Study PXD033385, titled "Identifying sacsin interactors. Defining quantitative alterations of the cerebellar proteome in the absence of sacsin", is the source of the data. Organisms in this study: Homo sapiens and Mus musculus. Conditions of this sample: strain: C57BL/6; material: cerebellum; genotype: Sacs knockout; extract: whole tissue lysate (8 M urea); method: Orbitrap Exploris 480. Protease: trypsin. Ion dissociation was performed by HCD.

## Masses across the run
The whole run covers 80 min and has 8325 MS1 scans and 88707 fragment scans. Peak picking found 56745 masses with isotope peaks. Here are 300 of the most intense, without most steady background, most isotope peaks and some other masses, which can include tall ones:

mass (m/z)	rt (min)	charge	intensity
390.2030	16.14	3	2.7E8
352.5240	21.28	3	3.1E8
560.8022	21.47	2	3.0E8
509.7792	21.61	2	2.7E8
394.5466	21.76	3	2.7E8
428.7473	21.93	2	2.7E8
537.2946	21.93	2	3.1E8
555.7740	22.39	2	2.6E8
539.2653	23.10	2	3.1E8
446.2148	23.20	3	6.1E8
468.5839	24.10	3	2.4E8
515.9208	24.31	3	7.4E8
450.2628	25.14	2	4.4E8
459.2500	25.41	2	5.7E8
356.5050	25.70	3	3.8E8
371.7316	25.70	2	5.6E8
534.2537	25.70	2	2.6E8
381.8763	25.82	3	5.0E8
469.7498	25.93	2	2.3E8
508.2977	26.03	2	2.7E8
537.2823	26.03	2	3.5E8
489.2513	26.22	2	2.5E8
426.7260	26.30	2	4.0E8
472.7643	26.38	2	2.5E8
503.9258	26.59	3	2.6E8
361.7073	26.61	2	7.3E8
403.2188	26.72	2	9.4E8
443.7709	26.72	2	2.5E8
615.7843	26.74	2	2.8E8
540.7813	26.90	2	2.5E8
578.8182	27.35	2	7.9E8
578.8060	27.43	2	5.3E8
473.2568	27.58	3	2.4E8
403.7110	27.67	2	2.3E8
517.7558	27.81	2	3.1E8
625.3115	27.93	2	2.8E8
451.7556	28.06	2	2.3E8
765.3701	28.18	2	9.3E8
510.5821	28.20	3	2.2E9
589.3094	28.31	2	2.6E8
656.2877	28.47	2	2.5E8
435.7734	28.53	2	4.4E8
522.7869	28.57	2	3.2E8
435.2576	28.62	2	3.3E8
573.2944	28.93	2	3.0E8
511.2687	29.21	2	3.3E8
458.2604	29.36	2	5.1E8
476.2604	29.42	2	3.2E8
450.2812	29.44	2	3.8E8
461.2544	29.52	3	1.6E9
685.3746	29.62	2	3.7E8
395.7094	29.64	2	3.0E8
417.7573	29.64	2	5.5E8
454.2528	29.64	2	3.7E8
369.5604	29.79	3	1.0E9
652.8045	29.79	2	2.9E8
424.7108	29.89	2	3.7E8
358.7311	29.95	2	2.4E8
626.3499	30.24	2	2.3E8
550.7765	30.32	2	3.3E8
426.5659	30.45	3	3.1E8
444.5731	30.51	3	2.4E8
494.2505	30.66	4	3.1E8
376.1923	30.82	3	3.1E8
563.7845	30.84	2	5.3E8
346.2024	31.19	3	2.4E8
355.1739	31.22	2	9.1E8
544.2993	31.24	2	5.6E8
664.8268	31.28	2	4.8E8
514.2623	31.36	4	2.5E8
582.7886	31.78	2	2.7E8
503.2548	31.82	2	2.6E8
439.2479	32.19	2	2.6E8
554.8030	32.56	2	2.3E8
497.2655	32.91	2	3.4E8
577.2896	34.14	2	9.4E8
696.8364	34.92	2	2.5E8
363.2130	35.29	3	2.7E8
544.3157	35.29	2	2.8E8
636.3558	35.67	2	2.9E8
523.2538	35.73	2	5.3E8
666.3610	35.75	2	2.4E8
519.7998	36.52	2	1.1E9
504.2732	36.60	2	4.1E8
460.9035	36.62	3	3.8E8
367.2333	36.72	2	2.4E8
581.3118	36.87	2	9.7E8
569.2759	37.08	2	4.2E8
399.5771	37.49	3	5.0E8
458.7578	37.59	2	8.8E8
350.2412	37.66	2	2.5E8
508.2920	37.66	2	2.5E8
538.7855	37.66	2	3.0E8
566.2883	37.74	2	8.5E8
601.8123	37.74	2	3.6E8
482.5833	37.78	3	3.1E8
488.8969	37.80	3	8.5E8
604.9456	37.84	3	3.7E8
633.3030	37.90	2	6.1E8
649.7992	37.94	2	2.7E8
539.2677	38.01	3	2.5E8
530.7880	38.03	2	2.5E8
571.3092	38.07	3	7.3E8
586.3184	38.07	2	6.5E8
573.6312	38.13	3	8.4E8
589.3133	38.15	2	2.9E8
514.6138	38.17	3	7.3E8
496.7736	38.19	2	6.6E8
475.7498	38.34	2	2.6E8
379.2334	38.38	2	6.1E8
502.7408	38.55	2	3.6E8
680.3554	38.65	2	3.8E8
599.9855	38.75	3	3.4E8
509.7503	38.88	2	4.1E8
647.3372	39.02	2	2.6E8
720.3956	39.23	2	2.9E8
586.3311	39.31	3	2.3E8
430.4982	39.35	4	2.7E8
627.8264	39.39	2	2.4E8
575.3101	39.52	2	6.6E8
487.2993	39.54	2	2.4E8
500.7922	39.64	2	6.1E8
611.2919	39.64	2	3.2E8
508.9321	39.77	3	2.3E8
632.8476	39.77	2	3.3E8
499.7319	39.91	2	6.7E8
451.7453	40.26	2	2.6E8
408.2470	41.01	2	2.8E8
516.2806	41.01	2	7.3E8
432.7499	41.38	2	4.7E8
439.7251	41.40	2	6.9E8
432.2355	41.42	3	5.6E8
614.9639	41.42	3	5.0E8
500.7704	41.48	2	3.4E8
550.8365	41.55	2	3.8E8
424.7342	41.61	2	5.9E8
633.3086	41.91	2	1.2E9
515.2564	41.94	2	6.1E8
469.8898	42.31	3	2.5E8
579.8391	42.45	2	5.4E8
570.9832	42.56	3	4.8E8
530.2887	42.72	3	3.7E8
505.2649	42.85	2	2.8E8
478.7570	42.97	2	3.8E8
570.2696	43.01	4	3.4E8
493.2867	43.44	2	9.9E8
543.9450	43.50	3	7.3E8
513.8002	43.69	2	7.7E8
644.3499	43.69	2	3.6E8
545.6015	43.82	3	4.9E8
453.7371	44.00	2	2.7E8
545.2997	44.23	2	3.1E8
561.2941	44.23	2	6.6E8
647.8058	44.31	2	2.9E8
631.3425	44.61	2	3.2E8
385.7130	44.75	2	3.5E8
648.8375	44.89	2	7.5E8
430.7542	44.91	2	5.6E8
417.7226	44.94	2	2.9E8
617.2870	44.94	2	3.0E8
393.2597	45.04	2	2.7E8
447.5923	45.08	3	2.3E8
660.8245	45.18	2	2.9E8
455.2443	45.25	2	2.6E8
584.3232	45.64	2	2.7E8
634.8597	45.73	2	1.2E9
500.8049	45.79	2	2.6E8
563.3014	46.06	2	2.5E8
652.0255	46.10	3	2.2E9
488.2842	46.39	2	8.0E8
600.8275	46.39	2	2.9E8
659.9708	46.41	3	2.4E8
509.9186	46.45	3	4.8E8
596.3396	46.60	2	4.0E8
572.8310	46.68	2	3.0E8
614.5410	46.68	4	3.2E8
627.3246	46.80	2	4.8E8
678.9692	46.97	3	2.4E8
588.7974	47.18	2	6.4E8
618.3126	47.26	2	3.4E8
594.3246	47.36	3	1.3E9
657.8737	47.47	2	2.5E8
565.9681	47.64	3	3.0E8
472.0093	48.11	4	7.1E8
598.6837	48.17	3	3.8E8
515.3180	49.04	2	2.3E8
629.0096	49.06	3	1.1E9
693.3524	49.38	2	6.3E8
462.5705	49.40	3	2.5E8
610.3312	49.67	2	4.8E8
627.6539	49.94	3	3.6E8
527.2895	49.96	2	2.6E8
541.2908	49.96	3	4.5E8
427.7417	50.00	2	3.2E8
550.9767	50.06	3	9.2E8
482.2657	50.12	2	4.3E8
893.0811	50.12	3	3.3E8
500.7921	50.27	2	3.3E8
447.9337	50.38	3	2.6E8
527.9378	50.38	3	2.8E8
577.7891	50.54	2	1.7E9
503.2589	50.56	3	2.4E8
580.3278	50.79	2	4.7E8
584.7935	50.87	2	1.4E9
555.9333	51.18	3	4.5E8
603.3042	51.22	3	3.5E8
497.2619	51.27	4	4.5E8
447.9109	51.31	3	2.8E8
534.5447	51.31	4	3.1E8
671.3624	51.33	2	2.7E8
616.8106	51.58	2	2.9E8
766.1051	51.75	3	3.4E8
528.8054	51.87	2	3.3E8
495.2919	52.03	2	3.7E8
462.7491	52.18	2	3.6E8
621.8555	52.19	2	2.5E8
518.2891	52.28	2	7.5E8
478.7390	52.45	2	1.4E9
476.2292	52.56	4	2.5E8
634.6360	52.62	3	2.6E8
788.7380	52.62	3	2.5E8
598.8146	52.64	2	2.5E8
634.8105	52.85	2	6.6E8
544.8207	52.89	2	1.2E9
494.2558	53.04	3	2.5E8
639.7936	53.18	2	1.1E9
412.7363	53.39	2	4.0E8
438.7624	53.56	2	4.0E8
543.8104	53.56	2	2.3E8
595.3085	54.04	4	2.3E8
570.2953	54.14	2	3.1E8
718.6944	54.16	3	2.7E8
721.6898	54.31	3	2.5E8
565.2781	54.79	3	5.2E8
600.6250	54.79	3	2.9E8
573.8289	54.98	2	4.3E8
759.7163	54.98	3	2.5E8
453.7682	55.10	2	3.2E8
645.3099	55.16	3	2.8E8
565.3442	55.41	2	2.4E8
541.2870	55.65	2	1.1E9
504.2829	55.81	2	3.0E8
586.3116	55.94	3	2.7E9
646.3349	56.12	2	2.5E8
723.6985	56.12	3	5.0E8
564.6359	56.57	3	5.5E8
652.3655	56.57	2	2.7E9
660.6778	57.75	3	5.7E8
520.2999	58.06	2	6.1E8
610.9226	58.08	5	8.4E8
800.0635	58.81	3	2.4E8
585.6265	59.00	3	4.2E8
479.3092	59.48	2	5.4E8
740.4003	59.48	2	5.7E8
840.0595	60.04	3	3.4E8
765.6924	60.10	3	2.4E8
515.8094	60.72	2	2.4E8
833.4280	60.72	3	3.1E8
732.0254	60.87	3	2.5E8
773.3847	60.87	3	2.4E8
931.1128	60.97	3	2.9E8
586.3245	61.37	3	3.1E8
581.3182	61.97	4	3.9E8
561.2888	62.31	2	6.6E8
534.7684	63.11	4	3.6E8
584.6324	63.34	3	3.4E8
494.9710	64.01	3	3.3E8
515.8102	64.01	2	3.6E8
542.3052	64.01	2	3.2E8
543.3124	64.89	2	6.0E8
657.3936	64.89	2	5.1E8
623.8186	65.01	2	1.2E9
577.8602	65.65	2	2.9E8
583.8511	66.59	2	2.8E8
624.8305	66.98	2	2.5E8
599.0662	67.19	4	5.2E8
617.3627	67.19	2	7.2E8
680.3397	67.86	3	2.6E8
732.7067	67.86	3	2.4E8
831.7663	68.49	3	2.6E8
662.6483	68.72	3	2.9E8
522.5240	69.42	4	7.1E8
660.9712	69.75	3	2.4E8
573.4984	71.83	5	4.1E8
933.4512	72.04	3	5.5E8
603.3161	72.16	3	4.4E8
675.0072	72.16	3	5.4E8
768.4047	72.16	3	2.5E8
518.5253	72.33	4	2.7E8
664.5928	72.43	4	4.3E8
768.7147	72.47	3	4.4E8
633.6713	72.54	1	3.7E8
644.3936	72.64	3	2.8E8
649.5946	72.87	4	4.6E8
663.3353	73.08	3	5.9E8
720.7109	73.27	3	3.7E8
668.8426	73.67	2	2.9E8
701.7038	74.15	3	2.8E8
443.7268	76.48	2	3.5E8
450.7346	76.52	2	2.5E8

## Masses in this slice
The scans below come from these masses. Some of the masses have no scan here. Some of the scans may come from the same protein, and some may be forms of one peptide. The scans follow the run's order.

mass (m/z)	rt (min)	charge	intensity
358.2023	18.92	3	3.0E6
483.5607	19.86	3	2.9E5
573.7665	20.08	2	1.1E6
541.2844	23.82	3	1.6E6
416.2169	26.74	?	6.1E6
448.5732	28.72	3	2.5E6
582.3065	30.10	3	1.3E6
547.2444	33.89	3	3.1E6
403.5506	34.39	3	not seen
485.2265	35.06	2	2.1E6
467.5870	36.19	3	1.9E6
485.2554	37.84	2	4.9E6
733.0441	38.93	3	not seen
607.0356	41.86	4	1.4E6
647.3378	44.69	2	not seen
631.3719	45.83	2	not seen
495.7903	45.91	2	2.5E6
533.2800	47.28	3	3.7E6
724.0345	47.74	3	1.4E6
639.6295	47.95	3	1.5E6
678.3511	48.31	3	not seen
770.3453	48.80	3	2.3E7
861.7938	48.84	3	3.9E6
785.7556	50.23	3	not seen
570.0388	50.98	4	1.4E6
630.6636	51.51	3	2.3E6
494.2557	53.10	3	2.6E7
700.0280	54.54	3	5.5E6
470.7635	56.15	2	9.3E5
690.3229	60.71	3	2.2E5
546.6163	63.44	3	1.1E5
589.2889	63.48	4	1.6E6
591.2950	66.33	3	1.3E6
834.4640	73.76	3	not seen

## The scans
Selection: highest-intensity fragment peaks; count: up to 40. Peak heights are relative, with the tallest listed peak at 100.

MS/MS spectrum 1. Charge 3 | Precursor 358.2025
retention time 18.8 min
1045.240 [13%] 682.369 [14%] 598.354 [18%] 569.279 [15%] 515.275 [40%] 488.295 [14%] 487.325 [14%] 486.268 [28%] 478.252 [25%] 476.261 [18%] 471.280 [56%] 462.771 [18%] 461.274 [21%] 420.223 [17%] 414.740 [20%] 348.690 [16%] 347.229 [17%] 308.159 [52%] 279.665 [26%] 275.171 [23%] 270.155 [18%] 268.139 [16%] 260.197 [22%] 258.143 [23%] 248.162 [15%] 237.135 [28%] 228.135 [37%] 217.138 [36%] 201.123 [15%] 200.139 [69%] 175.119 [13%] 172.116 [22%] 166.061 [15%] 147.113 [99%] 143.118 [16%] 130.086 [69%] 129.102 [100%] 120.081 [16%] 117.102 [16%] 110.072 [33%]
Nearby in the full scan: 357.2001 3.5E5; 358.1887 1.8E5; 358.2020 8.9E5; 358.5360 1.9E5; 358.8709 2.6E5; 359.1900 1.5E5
What each peak is: 147.113: y1; 260.197: y2; 347.229: y3; 461.274: y4; 279.665: y5 2+; 414.740: y7 2+; 471.280: y8 2+; 201.123: b3 2+; 515.275: b4; 258.143: b4 2+; 129.102: y1-H2O; 130.086: y1-NH3; 462.771: y8-NH3 2+; 217.138: a2
Candidates, best first:
1. MIRNPNSLK (99%)
Source protein: Ephrin type-B receptor 2 (Ephb2, P54763) (or a close relative)

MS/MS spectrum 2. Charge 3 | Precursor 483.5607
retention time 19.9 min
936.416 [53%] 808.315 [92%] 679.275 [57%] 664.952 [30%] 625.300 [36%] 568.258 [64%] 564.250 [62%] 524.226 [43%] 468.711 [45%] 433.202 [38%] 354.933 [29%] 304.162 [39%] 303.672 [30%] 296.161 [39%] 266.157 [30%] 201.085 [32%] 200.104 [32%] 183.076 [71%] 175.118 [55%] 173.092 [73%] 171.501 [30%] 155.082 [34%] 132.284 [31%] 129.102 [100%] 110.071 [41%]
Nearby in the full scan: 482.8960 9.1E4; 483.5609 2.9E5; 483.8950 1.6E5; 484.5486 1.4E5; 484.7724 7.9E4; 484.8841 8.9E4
What each peak is: 175.118: y1; 304.162: y2; 433.202: y3; 564.250: y4; 679.275: y5; 808.315: y6; 936.416: y7; 468.711: y7 2+; 568.258: y9 2+; 201.085: b2; 524.226: y8-NH3 2+; 183.076: b2-H2O; 296.161: b3-H2O; 173.092: a2; 200.104: internal-AQ
Candidates, best first:
1. EALAQKEDMEER (99%)
Source protein: Liprin-alpha 4 (Ppfia4, B8QI36)

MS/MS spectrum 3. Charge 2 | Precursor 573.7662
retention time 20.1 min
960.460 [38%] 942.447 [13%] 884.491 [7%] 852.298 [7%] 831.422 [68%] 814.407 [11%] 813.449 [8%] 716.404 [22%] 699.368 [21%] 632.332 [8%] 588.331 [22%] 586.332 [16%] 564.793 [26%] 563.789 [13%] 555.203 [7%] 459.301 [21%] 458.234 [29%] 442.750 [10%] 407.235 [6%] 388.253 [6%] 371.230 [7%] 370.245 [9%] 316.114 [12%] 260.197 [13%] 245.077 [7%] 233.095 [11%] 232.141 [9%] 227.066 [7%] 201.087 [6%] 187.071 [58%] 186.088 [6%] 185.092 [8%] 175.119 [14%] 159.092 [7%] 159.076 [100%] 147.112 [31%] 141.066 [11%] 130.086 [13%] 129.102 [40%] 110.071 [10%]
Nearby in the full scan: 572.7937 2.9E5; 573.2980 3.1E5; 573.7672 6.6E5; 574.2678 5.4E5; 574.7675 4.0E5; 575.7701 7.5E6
What each peak is: 147.112: y1; 260.197: y2; 388.253: y3; 588.331: y5; 716.404: y6; 831.422: y7; 960.460: y8; 187.071: b2; 316.114: b3; 129.102: y1-H2O; 130.086: y1-NH3; 370.245: y3-H2O; 371.230: y3-NH3; 699.368: y6-NH3; 942.447: y8-H2O; 159.076: a2; 201.087: internal-AE; 227.066: internal-ED-H2O; 245.077: internal-ED
Candidates, best first:
1. DAEDQEAQLK (99%)
Source protein: Nuclear migration protein nudC (Nudc, O35685)

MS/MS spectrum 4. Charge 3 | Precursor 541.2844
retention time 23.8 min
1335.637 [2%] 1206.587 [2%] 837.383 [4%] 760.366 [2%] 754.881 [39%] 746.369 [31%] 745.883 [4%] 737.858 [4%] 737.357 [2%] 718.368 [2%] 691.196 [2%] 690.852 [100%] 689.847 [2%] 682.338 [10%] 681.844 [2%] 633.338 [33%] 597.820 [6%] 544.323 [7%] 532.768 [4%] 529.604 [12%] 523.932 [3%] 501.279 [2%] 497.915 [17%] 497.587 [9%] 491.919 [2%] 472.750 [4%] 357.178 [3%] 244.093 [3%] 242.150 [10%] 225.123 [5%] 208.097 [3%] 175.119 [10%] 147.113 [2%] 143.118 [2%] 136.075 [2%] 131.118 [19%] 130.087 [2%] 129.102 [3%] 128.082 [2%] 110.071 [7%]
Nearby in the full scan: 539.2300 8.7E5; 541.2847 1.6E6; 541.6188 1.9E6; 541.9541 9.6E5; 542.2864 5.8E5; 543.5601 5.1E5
What each peak is: 175.119: y1; 544.323: y4; 472.750: y7 2+; 597.820: y9 2+; 633.338: y10 2+; 690.852: y11 2+; 754.881: y12 2+; 242.150: b2; 357.178: b3; 1206.587: b10; 532.768: y8-NH3 2+; 681.844: y11-H2O 2+; 682.338: y11-NH3 2+; 745.883: y12-H2O 2+; 746.369: y12-NH3 2+; 225.123: b2-NH3; 244.093: internal-QD; 110.071: Imm-H
Candidates, best first:
1. LQDALHERDQLQR (70%)
2. LQDAIHERDQLQR (30%)
Source protein: Liprin-alpha 4 (Ppfia4, B8QI36)

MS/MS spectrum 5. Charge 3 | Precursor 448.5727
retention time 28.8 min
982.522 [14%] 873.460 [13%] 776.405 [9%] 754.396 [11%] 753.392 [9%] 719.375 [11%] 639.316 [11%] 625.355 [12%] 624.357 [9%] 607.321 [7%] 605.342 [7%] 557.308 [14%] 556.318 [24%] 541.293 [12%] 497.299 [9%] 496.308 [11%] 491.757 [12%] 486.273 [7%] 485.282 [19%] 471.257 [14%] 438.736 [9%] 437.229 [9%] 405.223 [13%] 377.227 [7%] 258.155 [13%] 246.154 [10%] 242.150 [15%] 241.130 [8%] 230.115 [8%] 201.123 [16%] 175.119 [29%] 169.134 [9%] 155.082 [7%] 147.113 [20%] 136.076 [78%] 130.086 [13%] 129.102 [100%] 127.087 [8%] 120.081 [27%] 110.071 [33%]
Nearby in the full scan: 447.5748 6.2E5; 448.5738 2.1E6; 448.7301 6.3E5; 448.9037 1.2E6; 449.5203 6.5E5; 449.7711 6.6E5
What each peak is: 175.119: y1; 485.282: y4; 556.318: y5; 719.375: y6; 776.405: y7; 873.460: y8; 437.229: y8 2+; 242.150: b2; 471.257: b4; 607.321: b6-H2O; 136.076: Imm-Y
Candidates, best first:
1. IQTQPGYANT[-18.0106]LR (85%)
2. other (15%)
Source protein: Solute carrier family 25 member 3 (Slc25a3, Q8VEM8)

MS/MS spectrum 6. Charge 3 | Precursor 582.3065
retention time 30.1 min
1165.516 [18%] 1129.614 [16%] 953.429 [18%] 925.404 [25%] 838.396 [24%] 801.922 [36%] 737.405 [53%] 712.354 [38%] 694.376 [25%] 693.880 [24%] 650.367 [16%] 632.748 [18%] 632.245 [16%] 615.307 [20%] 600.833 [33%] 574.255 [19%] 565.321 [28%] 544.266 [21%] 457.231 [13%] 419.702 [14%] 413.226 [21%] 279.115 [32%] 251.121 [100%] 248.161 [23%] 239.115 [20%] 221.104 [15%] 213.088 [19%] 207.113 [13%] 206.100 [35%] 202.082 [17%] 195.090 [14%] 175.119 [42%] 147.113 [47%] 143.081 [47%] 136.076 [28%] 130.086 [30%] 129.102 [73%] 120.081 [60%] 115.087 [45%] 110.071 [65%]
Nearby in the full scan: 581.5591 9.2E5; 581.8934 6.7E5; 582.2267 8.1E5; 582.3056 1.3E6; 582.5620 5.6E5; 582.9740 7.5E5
What each peak is: 147.113: y1; 248.161: y2; 1129.614: y10; 565.321: y10 2+; 600.833: y11 2+; 650.367: y12 2+; 693.880: y13 2+; 737.405: y14 2+; 801.922: y15 2+; 143.081: b2; 129.102: y1-H2O; 130.086: y1-NH3; 712.354: b14-NH3 2+; 115.087: a2; 694.376: y13 2+ 13C
Candidates, best first:
1. AAESSVAPSREELLGTK (99%)
Source protein: Small ribosomal subunit protein mS35 (Mrps35, Q8BJZ4)

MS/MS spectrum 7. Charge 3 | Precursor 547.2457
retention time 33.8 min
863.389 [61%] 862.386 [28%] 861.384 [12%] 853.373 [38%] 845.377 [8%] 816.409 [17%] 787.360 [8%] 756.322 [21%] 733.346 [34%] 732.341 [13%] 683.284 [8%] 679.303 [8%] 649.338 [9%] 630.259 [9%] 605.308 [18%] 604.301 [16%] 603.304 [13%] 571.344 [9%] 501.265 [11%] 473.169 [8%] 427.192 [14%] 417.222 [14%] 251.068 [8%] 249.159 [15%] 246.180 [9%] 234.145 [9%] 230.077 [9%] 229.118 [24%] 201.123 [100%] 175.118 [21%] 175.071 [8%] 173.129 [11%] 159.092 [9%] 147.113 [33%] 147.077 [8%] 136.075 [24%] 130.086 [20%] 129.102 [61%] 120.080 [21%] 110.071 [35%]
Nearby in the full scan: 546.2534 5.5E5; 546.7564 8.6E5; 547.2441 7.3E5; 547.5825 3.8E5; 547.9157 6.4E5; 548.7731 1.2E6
What each peak is: 147.113: y1; 234.145: y2; 756.322: y6; 853.373: y7; 427.192: y7 2+; 787.360: b6; 630.259: b10 2+; 129.102: y1-H2O; 130.086: y1-NH3; 473.169: internal-PEMD; 110.071: Imm-H; 120.080: Imm-F
Candidates, best first:
1. KFMDQHPEMDFSK (90%)
Source protein: Nuclear migration protein nudC (Nudc, O35685)

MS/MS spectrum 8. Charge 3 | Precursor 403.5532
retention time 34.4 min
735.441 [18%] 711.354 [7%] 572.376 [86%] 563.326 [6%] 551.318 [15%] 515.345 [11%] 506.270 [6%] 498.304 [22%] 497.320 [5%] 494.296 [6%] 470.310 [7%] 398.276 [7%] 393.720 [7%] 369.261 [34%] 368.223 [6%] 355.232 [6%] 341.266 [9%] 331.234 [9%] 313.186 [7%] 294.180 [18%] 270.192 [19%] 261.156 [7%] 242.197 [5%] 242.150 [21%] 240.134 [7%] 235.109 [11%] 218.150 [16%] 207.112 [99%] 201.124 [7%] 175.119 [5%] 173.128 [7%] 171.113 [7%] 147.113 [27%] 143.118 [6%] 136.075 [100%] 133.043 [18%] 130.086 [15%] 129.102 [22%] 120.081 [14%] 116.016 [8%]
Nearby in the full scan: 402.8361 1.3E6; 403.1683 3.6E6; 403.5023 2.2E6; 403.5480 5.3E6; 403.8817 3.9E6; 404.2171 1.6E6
What each peak is: 147.113: y1; 294.180: y2; 494.296: y4; 551.318: y5; 711.354: y6; 270.192: b2; 369.261: b3; 498.304: b4; 129.102: y1-H2O; 130.086: y1-NH3; 242.197: a2; 341.266: a3; 470.310: a4; 120.081: Imm-F; 133.043: Imm-C(cam)
Candidates, best first:
1. RLVEC[+57.0215]GSLFK (99%)
Source protein: Plexin-B2 (Plxnb2, B2RXS4)

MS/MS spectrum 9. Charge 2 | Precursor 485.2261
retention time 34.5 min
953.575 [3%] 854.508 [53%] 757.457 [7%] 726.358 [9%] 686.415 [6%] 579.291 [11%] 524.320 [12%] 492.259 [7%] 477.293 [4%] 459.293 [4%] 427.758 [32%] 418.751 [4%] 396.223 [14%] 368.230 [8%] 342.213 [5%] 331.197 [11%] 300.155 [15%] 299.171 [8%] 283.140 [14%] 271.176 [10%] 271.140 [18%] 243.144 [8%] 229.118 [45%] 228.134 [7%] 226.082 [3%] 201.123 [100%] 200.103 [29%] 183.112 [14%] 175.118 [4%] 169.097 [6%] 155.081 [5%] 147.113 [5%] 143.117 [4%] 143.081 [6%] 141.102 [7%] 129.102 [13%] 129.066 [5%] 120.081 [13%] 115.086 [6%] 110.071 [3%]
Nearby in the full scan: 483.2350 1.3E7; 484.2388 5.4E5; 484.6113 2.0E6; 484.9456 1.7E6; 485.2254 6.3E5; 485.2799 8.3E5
What each peak is: no assignments
Candidates, best first: not identified
Part of the spectrum fits: DLAAGAVPANLKPSK, 3+, precursor 484.61. Ions: 147.113: y1; 229.118: b2; 300.155: b3; 331.197: y3; 459.293: y4; 686.415: y6; 757.457: y7; 854.508: y8; 953.575: y9

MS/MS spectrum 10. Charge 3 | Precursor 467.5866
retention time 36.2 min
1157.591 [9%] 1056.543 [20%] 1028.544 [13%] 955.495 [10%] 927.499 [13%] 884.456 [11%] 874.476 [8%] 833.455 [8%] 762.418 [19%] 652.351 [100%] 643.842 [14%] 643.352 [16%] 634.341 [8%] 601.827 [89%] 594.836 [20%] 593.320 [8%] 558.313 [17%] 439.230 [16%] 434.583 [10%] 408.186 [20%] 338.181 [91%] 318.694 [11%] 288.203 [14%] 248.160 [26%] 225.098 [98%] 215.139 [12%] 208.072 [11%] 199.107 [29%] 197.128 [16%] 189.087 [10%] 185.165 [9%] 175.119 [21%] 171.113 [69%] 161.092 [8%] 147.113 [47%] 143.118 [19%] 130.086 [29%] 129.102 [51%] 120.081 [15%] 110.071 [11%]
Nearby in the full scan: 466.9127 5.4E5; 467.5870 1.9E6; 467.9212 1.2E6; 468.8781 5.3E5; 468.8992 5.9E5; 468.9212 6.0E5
What each peak is: 147.113: y1; 248.160: y2; 874.476: y8; 558.313: y11 2+; 601.827: y12 2+; 652.351: y13 2+; 199.107: b2; 129.102: y1-H2O; 130.086: y1-NH3; 593.320: y12-NH3 2+; 643.352: y13-H2O 2+; 643.842: y13-NH3 2+; 171.113: a2; 161.092: internal-TS-CO; 189.087: internal-TS
Candidates, best first:
1. PTSGALDRVANATK (90%)
Source protein: Phosphoglucomutase-1 (Pgm1, Q9D0F9)

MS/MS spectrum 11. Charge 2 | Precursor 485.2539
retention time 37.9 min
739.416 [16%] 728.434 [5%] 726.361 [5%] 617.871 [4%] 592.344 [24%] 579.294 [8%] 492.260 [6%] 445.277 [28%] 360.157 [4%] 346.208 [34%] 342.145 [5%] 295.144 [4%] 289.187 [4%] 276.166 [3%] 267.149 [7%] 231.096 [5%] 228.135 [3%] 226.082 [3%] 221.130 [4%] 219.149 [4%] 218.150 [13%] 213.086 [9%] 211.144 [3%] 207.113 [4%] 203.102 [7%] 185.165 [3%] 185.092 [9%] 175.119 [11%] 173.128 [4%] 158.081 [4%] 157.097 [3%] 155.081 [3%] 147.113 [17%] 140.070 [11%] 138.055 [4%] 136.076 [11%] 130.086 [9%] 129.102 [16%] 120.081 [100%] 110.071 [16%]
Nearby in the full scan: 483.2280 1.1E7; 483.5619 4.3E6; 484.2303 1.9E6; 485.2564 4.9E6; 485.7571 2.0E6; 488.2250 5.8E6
What each peak is: 147.113: y1; 218.150: y2; 289.187: y3; 346.208: y4; 445.277: y5; 592.344: y6; 739.416: y7; 231.096: b2; 129.102: y1-H2O; 130.086: y1-NH3; 213.086: b2-H2O; 360.157: b3-H2O; 203.102: a2; 157.097: internal-VG; 228.135: internal-VGA; 267.149: internal-FF-CO; 295.144: internal-FF; 120.081: Imm-F
Candidates, best first:
1. ETFFVGAAK (99%)
Source protein: Fas apoptotic inhibitory molecule 1 (Faim, Q9WUD8)

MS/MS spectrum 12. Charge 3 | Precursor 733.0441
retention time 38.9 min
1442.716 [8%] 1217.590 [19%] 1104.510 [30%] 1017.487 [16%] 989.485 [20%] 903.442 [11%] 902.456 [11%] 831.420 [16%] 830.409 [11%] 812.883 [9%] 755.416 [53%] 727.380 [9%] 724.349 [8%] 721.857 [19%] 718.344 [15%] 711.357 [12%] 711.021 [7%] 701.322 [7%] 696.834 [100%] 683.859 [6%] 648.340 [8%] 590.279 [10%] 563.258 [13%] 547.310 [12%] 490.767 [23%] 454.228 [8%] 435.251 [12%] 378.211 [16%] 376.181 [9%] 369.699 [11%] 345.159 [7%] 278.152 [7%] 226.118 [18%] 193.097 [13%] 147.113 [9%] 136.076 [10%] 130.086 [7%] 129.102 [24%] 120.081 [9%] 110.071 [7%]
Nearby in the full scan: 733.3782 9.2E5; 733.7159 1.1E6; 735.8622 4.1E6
What each peak is: 147.113: y1; 376.181: y3; 590.279: y5; 718.344: y6; 831.420: y7; 902.456: y8; 989.485: y9; 1104.510: y10; 1217.590: y11; 1442.716: y13; 721.857: y13 2+; 755.416: b7; 378.211: b7 2+; 490.767: b9 2+; 547.310: b10 2+; 648.340: b12 2+; 683.859: b13 2+; 129.102: y1-H2O; 130.086: y1-NH3; 369.699: b7-NH3 2+; 1017.487: b19-NH3 2+; 727.380: prec-NH3 3+; 226.118: internal-QP; 454.228: internal-DIQP
Candidates, best first:
1. KGRGDIQPQLDSALQDVNDK (99%)
Source protein: a variant or close relative of Protein MTSS 1 (Mtss1, Q8R1S4)

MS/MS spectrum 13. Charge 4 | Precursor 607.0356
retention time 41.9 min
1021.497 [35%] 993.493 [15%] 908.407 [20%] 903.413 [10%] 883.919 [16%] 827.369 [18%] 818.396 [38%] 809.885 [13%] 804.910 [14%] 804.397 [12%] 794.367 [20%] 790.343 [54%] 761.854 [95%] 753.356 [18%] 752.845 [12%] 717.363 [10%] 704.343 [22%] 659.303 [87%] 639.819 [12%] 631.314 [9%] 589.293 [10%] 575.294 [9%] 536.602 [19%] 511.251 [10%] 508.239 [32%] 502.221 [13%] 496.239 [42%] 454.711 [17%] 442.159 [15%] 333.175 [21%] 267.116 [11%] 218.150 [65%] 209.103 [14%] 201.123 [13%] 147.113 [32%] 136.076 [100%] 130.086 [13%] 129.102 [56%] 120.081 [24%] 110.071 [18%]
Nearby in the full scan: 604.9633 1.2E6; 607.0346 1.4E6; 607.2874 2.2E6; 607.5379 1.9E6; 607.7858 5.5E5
What each peak is: 147.113: y1; 218.150: y2; 333.175: y3; 496.239: y4; 659.303: y5; 790.343: y6; 209.103: b2; 794.367: b6; 908.407: b7; 454.711: b7 2+; 1021.497: b8; 511.251: b8 2+; 575.294: b9 2+; 639.819: b10 2+; 704.343: b11 2+; 761.854: b12 2+; 508.239: b12 3+; 818.396: b13 2+; 883.919: b14 2+; 129.102: y1-H2O; 130.086: y1-NH3; 201.123: y2-NH3; 631.314: b10-NH3 2+; 752.845: b12-H2O 2+; 809.885: b13-NH3 2+; 442.159: internal-YYD; 110.071: Imm-H; 136.076: Imm-Y
Candidates, best first:
1. AHRWQDNIKEEDIMYYDAK (99%)
Source protein: Voltage-dependent calcium channel subunit alpha-2/delta-2 (Cacna2d2, Q6PHS9)

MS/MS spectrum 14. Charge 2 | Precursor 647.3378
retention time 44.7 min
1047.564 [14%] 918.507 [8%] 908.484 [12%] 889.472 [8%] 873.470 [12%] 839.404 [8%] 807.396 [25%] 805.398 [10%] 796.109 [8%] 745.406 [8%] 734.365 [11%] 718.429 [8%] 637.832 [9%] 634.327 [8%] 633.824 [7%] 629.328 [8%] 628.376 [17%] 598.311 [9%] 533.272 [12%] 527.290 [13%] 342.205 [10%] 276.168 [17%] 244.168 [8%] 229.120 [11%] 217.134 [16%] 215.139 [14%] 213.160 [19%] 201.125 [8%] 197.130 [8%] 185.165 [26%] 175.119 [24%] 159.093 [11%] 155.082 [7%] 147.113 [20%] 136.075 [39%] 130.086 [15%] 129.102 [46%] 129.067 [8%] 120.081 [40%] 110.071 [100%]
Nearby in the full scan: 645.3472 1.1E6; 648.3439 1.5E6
What each peak is: 175.119: y1; 276.168: y2; 889.472: y7; 129.067: b2; 745.406: b7; 136.075: Imm-Y; 159.093: Imm-W
Candidates, best first:
1. AGYLRSPSWTR (99%)
Source protein: Dysbindin domain-containing protein 1 (DBNDD1, Q9H9R9, Homo sapiens)

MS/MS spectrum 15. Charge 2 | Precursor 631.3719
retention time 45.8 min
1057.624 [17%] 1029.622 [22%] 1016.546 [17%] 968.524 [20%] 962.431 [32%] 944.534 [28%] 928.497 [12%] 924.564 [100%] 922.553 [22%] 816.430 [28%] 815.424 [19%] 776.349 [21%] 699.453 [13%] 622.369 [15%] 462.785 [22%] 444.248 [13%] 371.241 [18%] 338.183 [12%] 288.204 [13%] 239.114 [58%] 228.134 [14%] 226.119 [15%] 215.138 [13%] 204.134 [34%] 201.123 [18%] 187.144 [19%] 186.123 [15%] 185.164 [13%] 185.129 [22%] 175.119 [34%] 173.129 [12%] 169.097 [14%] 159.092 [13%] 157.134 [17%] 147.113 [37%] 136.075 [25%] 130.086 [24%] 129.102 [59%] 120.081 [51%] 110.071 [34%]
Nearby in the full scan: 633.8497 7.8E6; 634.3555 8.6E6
What each peak is: 147.113: y1; 204.134: y2; 944.534: b9; 1057.624: b10; 129.102: y1-H2O; 130.086: y1-NH3; 186.123: y2-H2O; 924.564: y10-NH3; 462.785: y10-NH3 2+; 1029.622: a10; 622.369: prec-NH3 2+; 228.134: internal-GIG; 136.075: Imm-Y
Candidates, best first:
1. RYGLIGLNGIGK isolated at M+1 (55%)
2. other (45%)
Source protein: ATP-binding cassette sub-family F member 2 (Abcf2, Q99LE6), if the peptide is right

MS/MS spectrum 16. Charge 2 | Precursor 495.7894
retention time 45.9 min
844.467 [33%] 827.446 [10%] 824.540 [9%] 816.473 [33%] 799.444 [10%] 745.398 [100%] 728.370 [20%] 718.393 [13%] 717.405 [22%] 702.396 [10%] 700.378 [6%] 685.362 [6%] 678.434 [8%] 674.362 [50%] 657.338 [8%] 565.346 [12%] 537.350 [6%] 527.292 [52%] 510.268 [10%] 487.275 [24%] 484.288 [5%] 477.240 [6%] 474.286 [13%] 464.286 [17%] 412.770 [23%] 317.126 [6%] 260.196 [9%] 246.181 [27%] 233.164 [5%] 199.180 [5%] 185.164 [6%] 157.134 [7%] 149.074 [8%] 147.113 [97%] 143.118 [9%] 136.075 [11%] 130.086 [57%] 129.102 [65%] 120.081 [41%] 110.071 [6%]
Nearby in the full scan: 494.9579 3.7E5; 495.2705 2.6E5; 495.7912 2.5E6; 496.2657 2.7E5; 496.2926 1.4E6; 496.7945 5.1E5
What each peak is: 147.113: y1; 246.181: y2; 464.286: y4; 527.292: b4; 674.362: b5; 745.398: b6; 844.467: b7; 129.102: y1-H2O; 130.086: y1-NH3; 510.268: b4-NH3; 657.338: b5-NH3; 728.370: b6-NH3; 827.446: b7-NH3; 717.405: a6; 816.473: a7; 487.275: prec-NH3 2+; 120.081: Imm-F
Candidates, best first:
1. [+43.0058]-RVIDFAVK (85%)
2. other (15%)
Source protein: Electron transfer flavoprotein subunit beta (Etfb, Q9DCW4)

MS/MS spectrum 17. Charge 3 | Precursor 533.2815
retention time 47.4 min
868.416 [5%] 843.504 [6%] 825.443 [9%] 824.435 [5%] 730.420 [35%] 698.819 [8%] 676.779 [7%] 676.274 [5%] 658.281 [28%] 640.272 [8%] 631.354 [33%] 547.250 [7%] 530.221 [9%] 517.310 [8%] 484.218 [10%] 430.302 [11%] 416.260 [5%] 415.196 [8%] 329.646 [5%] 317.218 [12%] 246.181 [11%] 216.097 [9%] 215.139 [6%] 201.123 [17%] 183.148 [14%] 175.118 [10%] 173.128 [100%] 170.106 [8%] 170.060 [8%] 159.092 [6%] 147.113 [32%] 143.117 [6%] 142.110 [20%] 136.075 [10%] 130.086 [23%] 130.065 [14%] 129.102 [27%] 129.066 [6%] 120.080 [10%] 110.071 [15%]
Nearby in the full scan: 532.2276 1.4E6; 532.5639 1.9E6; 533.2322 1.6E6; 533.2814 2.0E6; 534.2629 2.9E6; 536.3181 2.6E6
What each peak is: 175.118: y1; 416.260: y3; 517.310: y4; 631.354: y5; 730.420: y6; 843.504: y7; 415.196: b4; 530.221: b5; 658.281: b6; 868.416: b8; 640.272: b6-H2O; 136.075: Imm-Y
Candidates, best first:
1. PGPYDQPLVNTLQR (99%)
Source protein: Protein MTSS 1 (Mtss1, Q8R1S4)

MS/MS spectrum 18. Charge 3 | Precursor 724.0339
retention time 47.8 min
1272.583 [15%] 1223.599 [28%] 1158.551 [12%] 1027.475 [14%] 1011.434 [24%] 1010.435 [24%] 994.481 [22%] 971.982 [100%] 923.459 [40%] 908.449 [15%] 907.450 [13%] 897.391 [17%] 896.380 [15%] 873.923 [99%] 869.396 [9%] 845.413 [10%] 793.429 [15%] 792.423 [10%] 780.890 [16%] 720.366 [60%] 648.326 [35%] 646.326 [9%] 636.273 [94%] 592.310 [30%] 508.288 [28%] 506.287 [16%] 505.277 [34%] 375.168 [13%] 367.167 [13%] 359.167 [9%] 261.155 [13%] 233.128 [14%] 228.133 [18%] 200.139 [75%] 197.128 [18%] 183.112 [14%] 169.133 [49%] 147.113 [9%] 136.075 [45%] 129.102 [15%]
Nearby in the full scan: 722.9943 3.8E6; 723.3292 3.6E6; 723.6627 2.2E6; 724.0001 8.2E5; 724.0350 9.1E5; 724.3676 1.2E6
What each peak is: 508.288: y4; 720.366: y6; 780.890: y14 2+; 845.413: y15 2+; 873.923: y16 2+; 923.459: y17 2+; 971.982: y18 2+; 648.326: y18 3+; 228.133: b2; 592.310: b6-H2O; 200.139: a2; 169.133: internal-PV-CO; 197.128: internal-PV; 136.075: Imm-Y
Candidates, best first:
1. NLPVGEAGRLAQEDPDYGLR (90%)
Source protein: Catalase (Cat, P24270)
Another precursor seems to contribute: SRDYNPYNYSDSISPFNK, 3+, precursor 722.99. Ions: 147.113: y1; 261.155: y2; 359.167: b3; 505.277: y4; 636.273: b5; 792.423: y7; 907.450: y8; 994.481: y9; 1010.435: b8

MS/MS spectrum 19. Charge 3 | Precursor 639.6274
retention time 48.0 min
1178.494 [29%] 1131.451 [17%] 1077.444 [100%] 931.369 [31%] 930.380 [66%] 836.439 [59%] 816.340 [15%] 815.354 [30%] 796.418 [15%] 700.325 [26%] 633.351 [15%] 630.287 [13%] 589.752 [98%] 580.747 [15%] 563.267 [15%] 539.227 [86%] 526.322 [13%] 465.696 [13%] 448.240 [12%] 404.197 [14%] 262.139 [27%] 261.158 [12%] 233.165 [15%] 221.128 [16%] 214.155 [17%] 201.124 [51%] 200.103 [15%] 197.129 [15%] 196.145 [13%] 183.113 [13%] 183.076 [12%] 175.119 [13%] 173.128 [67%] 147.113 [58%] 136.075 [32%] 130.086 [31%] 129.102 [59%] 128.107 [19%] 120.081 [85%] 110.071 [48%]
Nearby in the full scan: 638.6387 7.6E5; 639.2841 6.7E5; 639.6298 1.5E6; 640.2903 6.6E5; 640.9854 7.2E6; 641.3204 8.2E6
What each peak is: 147.113: y1; 633.351: y7; 796.418: y8; 261.158: b2; 129.102: y1-H2O; 130.086: y1-NH3; 233.165: a2; 120.081: Imm-F; 136.075: Imm-Y
Candidates, best first:
1. FLEDDTSDPTYTSALGGK (60%)
2. other (40%)
Source protein: Ephrin type-B receptor 2 (Ephb2, P54763), if the peptide is right

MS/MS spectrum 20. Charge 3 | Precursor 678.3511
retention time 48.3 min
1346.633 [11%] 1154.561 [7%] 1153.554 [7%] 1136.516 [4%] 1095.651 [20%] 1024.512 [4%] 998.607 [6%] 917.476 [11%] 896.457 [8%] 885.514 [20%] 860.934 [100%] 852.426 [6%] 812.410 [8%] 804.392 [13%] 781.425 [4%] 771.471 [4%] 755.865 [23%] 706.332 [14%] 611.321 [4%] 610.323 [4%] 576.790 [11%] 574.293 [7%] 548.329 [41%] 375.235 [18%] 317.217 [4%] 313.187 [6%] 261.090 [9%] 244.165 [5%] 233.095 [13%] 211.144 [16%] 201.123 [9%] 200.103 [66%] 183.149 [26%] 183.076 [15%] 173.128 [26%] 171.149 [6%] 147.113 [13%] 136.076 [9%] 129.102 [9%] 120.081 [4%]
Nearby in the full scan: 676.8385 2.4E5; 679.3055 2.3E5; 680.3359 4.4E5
What each peak is: 375.235: y3; 576.790: y10 2+; 706.332: y13 2+; 755.865: y14 2+; 812.410: y15 2+; 860.934: y16 2+; 574.293: y16 3+; 917.476: y17 2+; 200.103: b2; 313.187: b3; 852.426: y16-NH3 2+; 183.076: b2-NH3; 183.149: internal-IP-CO; 211.144: internal-IP; 120.081: Imm-F
Candidates, best first:
1. AQIPIVGSN[+0.9840]GSSRFQDSRI (80%)
2. other (20%)
Source protein: Sodium- and chloride-dependent glycine transporter 1 (Slc6a9, P28571), if the peptide is right

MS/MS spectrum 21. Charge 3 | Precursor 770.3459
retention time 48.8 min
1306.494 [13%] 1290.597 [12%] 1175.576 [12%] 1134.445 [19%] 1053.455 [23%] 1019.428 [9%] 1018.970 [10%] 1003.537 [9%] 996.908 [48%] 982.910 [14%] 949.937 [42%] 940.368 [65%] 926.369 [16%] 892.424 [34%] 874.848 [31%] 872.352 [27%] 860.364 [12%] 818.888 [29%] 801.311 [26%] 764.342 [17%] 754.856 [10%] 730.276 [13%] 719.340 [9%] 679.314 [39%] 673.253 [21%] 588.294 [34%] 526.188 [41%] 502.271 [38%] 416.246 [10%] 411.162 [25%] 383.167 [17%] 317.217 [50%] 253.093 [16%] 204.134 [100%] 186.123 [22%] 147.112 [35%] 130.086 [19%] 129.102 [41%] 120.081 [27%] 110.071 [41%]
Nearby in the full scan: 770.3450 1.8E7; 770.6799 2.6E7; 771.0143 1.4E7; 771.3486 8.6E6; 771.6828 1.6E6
What each peak is: 147.112: y1; 204.134: y2; 317.217: y3; 416.246: y7 2+; 1003.537: y9; 502.271: y9 2+; 1175.576: y11; 588.294: y11 2+; 1290.597: y12; 719.340: y13 2+; 754.856: y14 2+; 818.888: y16 2+; 892.424: y17 2+; 949.937: y18 2+; 679.314: y19 3+; 411.162: b4; 526.188: b5; 673.253: b6; 730.276: b7; 801.311: b8; 872.352: b9; 1019.428: b10; 1134.445: b11; 1306.494: b13; 874.848: b17 2+; 940.368: b18 2+; 996.908: b19 2+; 1053.455: b20 2+; 129.102: y1-H2O; 130.086: y1-NH3; 186.123: y2-H2O; 383.167: a4; 764.342: prec-H2O 3+; 253.093: internal-HD; 110.071: Imm-H; 120.081: Imm-F
Candidates, best first:
1. SGEHDFGAAFDGDGDRNMILGK (99%)
Source protein: Phosphoglucomutase-1 (Pgm1, Q9D0F9)

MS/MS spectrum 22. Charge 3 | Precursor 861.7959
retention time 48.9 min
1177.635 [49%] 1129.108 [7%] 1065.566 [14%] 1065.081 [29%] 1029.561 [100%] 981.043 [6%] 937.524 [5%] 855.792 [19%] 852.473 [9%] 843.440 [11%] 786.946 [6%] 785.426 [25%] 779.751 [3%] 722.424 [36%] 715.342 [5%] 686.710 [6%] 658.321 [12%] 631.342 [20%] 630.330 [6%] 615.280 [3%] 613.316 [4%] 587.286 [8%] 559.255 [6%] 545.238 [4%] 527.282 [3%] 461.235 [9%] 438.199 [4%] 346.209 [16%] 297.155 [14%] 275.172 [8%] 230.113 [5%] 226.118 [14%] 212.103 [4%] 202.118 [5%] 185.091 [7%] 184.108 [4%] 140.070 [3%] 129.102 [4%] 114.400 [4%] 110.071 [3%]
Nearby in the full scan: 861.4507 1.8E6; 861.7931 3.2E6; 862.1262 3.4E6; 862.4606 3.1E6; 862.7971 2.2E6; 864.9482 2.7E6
What each peak is: 722.424: y13 2+; 786.946: y14 2+; 852.473: y15 2+; 937.524: y17 2+; 981.043: y18 2+; 1029.561: y19 2+; 1065.081: y20 2+; 1129.108: y21 2+; 1177.635: y22 2+; 785.426: y22 3+; 230.113: b2; 212.103: b2-H2O; 438.199: b4-NH3; 202.118: a2; 855.792: prec-H2O 3+; 185.091: internal-PS; 226.118: internal-PQ; 297.155: internal-PQA; 615.280: internal-PSGLME
Candidates, best first:
1. QTPQAPSGLMEPPTPVTPVVQRPR (90%)
Source protein: Synapsin-3 (Syn3, Q8JZP2)

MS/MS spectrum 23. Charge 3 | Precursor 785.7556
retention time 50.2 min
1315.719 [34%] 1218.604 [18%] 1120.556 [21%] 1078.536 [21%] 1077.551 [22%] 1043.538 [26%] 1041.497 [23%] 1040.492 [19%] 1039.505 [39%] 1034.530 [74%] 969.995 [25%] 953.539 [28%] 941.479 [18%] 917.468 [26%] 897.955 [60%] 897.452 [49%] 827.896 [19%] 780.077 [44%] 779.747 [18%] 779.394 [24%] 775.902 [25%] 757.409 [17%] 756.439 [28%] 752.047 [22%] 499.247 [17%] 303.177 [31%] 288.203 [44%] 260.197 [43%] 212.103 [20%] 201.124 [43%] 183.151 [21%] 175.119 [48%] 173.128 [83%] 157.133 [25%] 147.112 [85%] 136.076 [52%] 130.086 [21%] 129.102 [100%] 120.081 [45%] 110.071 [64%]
What each peak is: 147.112: y1; 260.197: y2; 1315.719: y12; 1077.551: y19 2+; 201.124: b2; 1039.505: b9; 827.896: b15 2+; 129.102: y1-H2O; 130.086: y1-NH3; 173.128: a2; 779.747: prec-NH3 3+; 110.071: Imm-H; 780.077: prec-NH3 3+ 13C
Candidates, best first:
1. SLTM[+15.9949]DPHKLPSSSEQVILDLK isolated at M+1 (40%)
2. other (60%)
Source protein: Protein MTSS 1 (Mtss1, Q8R1S4), if the peptide is right

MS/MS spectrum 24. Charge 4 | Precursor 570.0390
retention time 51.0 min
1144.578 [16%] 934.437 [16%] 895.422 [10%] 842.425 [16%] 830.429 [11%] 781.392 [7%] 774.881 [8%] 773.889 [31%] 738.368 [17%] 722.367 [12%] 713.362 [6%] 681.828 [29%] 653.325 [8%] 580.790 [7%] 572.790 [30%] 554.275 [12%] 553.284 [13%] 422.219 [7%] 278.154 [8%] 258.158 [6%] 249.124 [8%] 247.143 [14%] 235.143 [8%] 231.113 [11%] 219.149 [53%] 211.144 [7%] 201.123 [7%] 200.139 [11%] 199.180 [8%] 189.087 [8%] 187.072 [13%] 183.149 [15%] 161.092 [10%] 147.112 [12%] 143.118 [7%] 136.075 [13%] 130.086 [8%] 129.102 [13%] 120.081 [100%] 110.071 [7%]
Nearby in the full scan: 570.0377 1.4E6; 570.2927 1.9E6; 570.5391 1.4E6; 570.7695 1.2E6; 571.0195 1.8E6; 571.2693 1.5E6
What each peak is: 147.112: y1; 653.325: y11 2+; 681.828: y12 2+; 738.368: y13 2+; 773.889: y14 2+; 830.429: y15 2+; 129.102: y1-H2O; 130.086: y1-NH3; 713.362: b6-H2O; 249.124: a2; 187.072: internal-GE; 120.081: Imm-F
Candidates, best first:
1. EFNNLLALGTDRKLDDGEEK (90%)
Source protein: Liprin-alpha 4 (Ppfia4, B8QI36)

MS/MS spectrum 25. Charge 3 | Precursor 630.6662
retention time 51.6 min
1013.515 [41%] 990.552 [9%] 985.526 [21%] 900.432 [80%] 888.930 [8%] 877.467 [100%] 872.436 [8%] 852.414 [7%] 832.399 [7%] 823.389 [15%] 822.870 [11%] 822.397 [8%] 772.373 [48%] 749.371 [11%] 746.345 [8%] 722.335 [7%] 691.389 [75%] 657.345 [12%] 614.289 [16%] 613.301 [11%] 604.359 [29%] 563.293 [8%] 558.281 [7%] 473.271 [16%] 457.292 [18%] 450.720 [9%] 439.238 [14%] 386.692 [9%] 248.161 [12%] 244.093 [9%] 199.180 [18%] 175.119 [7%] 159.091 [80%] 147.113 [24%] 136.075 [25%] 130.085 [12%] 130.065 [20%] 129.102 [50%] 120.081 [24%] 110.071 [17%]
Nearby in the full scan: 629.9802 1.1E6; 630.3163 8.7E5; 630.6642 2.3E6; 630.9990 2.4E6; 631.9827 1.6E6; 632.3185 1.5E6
What each peak is: 147.113: y1; 457.292: y4; 604.359: y5; 691.389: y6; 877.467: y7; 439.238: y7 2+; 990.552: y8; 558.281: b4; 657.345: b5; 772.373: b6; 386.692: b6 2+; 900.432: b7; 450.720: b7 2+; 1013.515: b8; 872.436: b14 2+; 129.102: y1-H2O; 130.085: y1-NH3; 985.526: a8; 244.093: internal-DQ; 120.081: Imm-F; 159.091: Imm-W
Candidates, best first:
1. WRNTVDQIWSFGPRK (99%)
Source protein: Elongation factor-like GTPase 1 (Efl1, Q8C0D5)

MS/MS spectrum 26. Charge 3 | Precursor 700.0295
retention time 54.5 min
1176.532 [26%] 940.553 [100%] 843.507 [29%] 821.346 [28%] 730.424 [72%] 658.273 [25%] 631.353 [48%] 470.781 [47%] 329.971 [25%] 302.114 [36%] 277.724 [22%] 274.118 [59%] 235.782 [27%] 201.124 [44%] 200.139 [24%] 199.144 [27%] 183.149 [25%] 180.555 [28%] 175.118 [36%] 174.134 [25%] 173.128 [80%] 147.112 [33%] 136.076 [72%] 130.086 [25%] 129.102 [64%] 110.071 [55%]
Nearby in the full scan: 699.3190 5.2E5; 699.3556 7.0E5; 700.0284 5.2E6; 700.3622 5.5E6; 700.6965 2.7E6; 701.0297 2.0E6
Compared with scan 17, this peptide measures about 500.24 Da heavier. The peaks in common include scan 17's y1, y5, y6 and y7.
What each peak is: 175.118: y1; 631.353: y5; 730.424: y6; 843.507: y7; 940.553: y8; 470.781: y8 2+; 302.114: b2; 274.118: a2; 200.139: internal-AK; 136.076: Imm-Y
Candidates, best first:
1. DWAKPGPYDQPLVNTLQR (90%)
Source protein: Protein MTSS 1 (Mtss1, Q8R1S4)

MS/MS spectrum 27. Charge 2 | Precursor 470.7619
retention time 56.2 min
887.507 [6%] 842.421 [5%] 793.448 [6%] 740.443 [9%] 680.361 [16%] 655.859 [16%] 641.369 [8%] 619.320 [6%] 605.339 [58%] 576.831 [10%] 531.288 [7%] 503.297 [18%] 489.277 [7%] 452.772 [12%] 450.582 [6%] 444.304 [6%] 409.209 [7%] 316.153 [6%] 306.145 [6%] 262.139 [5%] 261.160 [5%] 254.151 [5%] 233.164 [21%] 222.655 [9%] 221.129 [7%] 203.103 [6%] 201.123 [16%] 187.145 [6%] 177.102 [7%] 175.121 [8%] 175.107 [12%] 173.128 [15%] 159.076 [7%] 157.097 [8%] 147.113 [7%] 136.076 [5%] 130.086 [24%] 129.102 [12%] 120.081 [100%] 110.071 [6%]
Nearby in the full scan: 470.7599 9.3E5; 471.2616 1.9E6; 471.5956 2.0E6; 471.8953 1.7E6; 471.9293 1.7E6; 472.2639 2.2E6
What each peak is: 147.113: y1; 262.139: y2; 409.209: y3; 680.361: y6; 793.448: y7; 261.160: b2; 129.102: y1-H2O; 130.086: y1-NH3; 233.164: a2; 120.081: Imm-F
Candidates, best first:
1. FLASIFDK (99%)
Source protein: Ubiquitin-conjugating enzyme E2 Q2 (Ube2q2, Q8K2Z8)

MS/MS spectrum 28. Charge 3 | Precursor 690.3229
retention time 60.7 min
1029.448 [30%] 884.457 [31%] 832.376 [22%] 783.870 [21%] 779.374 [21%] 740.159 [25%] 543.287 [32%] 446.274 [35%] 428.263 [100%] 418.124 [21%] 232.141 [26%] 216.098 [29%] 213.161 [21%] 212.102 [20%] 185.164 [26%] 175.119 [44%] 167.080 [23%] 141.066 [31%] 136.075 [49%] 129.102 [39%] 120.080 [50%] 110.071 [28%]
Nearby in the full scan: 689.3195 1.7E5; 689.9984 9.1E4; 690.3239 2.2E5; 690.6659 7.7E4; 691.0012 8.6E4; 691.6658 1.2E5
What each peak is: no assignments
Candidates, best first: none found

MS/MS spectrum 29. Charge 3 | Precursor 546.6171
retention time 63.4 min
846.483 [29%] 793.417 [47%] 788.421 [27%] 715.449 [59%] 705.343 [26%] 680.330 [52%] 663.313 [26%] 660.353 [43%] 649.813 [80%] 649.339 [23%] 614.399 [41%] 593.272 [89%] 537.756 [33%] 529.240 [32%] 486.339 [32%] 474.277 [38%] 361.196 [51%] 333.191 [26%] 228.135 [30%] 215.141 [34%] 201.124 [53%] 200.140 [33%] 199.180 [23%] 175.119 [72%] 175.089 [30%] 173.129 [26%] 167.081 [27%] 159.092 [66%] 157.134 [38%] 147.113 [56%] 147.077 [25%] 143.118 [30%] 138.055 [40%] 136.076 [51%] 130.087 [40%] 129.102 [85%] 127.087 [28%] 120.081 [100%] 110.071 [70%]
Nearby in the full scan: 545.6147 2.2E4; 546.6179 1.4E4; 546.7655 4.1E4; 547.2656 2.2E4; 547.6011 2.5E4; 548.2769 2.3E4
What each peak is: no assignments
Candidates, best first: none found
Part of the spectrum fits: SIHGVGELMTQVVLR, 3+, precursor 546.97. Ions: 175.119: y1; 201.124: b2; 486.339: y4; 614.399: y5; 715.449: y6; 793.417: b8; 846.483: y7

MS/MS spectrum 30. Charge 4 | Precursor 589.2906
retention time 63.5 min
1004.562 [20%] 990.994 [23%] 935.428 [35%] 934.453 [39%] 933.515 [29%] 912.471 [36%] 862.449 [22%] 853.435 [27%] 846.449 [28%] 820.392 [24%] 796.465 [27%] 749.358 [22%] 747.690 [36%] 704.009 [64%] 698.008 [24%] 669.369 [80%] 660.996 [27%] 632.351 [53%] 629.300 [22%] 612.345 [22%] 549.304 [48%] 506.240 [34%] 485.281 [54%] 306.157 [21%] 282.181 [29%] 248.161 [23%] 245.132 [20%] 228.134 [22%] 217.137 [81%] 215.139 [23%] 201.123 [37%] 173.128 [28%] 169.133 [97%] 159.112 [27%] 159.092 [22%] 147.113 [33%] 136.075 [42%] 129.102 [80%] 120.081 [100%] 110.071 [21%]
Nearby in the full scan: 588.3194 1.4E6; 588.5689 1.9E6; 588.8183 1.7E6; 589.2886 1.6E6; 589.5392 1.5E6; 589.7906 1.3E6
What each peak is: 306.157: y2; 506.240: y4; 749.358: y6; 820.392: y7; 935.428: y8; 934.453: y15 2+; 990.994: y16 2+; 660.996: y16 3+; 704.009: y17 3+; 747.690: y18 3+; 245.132: b2; 217.137: a2; 136.075: Imm-Y
Candidates, best first:
1. LMELYERLEELDADKAEMR (99%)
Source protein: ATP-binding cassette sub-family F member 2 (Abcf2, Q99LE6)

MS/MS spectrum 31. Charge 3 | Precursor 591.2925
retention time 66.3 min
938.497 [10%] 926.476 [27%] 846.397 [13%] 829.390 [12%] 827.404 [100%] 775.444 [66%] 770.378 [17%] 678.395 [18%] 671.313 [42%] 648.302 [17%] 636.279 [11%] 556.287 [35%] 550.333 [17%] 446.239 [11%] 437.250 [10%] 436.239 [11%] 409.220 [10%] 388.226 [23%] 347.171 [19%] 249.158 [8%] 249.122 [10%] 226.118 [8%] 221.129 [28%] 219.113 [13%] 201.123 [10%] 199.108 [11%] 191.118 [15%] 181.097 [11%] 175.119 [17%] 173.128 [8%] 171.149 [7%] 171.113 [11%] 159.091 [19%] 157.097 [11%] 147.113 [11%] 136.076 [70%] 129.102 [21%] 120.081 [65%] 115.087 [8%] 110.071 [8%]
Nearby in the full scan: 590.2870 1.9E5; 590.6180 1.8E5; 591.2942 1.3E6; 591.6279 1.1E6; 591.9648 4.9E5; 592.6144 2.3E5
What each peak is: 175.119: y1; 409.220: y3; 556.287: y4; 671.313: y5; 770.378: y6; 827.404: y7; 926.476: y8; 219.113: b2; 347.171: b3; 446.239: b4; 648.302: b6; 846.397: b8; 191.118: a2; 129.102: internal-VG-CO; 157.097: internal-VG; 171.113: internal-PT-CO; 173.128: internal-TV-CO; 181.097: internal-PT-H2O; 199.108: internal-PT; 201.123: internal-TV; 120.081: Imm-F
Candidates, best first:
1. FAQVSDPTVGVDFFSR (99%)
Source protein: Ras-related protein Rab-39B (Rab39b, Q8BHC1)

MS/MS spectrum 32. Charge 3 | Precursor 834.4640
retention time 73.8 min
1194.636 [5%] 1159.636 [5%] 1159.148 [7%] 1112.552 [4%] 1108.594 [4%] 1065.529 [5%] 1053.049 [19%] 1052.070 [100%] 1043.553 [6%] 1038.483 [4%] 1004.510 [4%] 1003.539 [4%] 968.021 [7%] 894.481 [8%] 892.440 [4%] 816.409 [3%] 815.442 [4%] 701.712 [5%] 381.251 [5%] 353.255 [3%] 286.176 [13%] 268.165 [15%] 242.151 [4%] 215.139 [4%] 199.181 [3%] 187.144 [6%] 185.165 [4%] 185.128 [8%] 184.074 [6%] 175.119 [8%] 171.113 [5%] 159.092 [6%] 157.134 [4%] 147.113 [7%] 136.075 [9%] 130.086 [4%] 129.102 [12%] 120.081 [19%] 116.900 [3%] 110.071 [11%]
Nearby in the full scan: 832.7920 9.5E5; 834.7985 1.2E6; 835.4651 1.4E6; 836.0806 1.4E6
What each peak is: 175.119: y1; 815.442: y13 2+; 894.481: y15 2+; 968.021: y16 2+; 1003.539: y17 2+; 1052.070: y18 2+; 1108.594: y19 2+; 1159.148: y20 2+; 1194.636: y21 2+; 185.128: b2; 286.176: b3; 1043.553: y18-NH3 2+; 268.165: b3-H2O; 381.251: b4-H2O; 157.134: a2; 187.144: internal-TI-CO; 215.139: internal-TI; 242.151: internal-IQ; 120.081: Imm-F
Candidates, best first:
1. IATIPAFGTIMETVIQRELLER (90%)
Source protein: RAB11-binding protein RELCH (Relch, Q148V7)

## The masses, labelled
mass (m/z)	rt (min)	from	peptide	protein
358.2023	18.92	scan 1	MIRNPNSLK	Ephb2 (or a close relative)
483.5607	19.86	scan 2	EALAQKEDMEER	Ppfia4
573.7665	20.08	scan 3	DAEDQEAQLK	Nudc
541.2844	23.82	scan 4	LQDALHERDQLQR (I or L uncertain)	Ppfia4
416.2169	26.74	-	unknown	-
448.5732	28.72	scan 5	IQTQPGYANT[-18.0106]LR	Slc25a3
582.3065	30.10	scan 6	AAESSVAPSREELLGTK	Mrps35
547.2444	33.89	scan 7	KFMDQHPEMDFSK	Nudc
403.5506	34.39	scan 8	RLVEC[+57.0215]GSLFK	Plxnb2
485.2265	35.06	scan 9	unknown	-
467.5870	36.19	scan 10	PTSGALDRVANATK	Pgm1
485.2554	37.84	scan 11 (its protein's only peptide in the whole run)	ETFFVGAAK	Faim (rests on one peptide)
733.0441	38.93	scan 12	KGRGDIQPQLDSALQDVNDK	a variant or close relative of Mtss1
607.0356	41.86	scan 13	AHRWQDNIKEEDIMYYDAK	Cacna2d2
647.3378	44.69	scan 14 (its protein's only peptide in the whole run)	AGYLRSPSWTR	DBNDD1 (rests on one peptide)
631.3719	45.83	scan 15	RYGLIGLNGIGK isolated at M+1 (uncertain)	Abcf2, if the peptide is right
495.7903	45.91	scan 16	[+43.0058]-RVIDFAVK	Etfb
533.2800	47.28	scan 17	PGPYDQPLVNTLQR	Mtss1
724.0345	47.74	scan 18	NLPVGEAGRLAQEDPDYGLR	Cat
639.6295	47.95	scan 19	FLEDDTSDPTYTSALGGK (uncertain)	Ephb2, if the peptide is right
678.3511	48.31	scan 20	AQIPIVGSN[+0.9840]GSSRFQDSRI (uncertain)	Slc6a9, if the peptide is right
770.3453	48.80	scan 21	SGEHDFGAAFDGDGDRNMILGK	Pgm1
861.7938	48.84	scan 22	QTPQAPSGLMEPPTPVTPVVQRPR	Syn3
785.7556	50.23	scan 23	SLTM[+15.9949]DPHKLPSSSEQVILDLK isolated at M+1 (only a guess)	Mtss1, if the peptide is right
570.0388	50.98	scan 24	EFNNLLALGTDRKLDDGEEK	Ppfia4
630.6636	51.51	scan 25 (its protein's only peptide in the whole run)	WRNTVDQIWSFGPRK	Efl1 (rests on one peptide)
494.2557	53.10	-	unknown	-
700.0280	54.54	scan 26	DWAKPGPYDQPLVNTLQR	Mtss1
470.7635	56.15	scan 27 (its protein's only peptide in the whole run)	FLASIFDK	Ube2q2 (rests on one peptide)
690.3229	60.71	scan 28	unknown	-
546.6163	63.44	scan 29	unknown	-
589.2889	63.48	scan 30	LMELYERLEELDADKAEMR	Abcf2
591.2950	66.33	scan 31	FAQVSDPTVGVDFFSR	Rab39b
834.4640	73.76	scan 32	IATIPAFGTIMETVIQRELLER	Relch

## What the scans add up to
- Scans 2, 4 and 24: 3 peptides of Liprin-alpha 4 (Ppfia4, B8QI36). These scans cover residues 58-70, 286-297 and 1094-1113 of its 1187 residues.
- Scans 3 and 7: 2 peptides of Nuclear migration protein nudC (Nudc, O35685). These scans cover residues 124-133 and 316-328 of its 332 residues.
- Scans 10 and 21: 2 peptides of Phosphoglucomutase-1 (Pgm1, Q9D0F9). These scans cover residues 278-299 and 336-349 of its 562 residues.
- Scans 12, 17 and 26: 3 peptides of Protein MTSS 1 (Mtss1, Q8R1S4) or of its close relatives. Scan 23 may belong here too.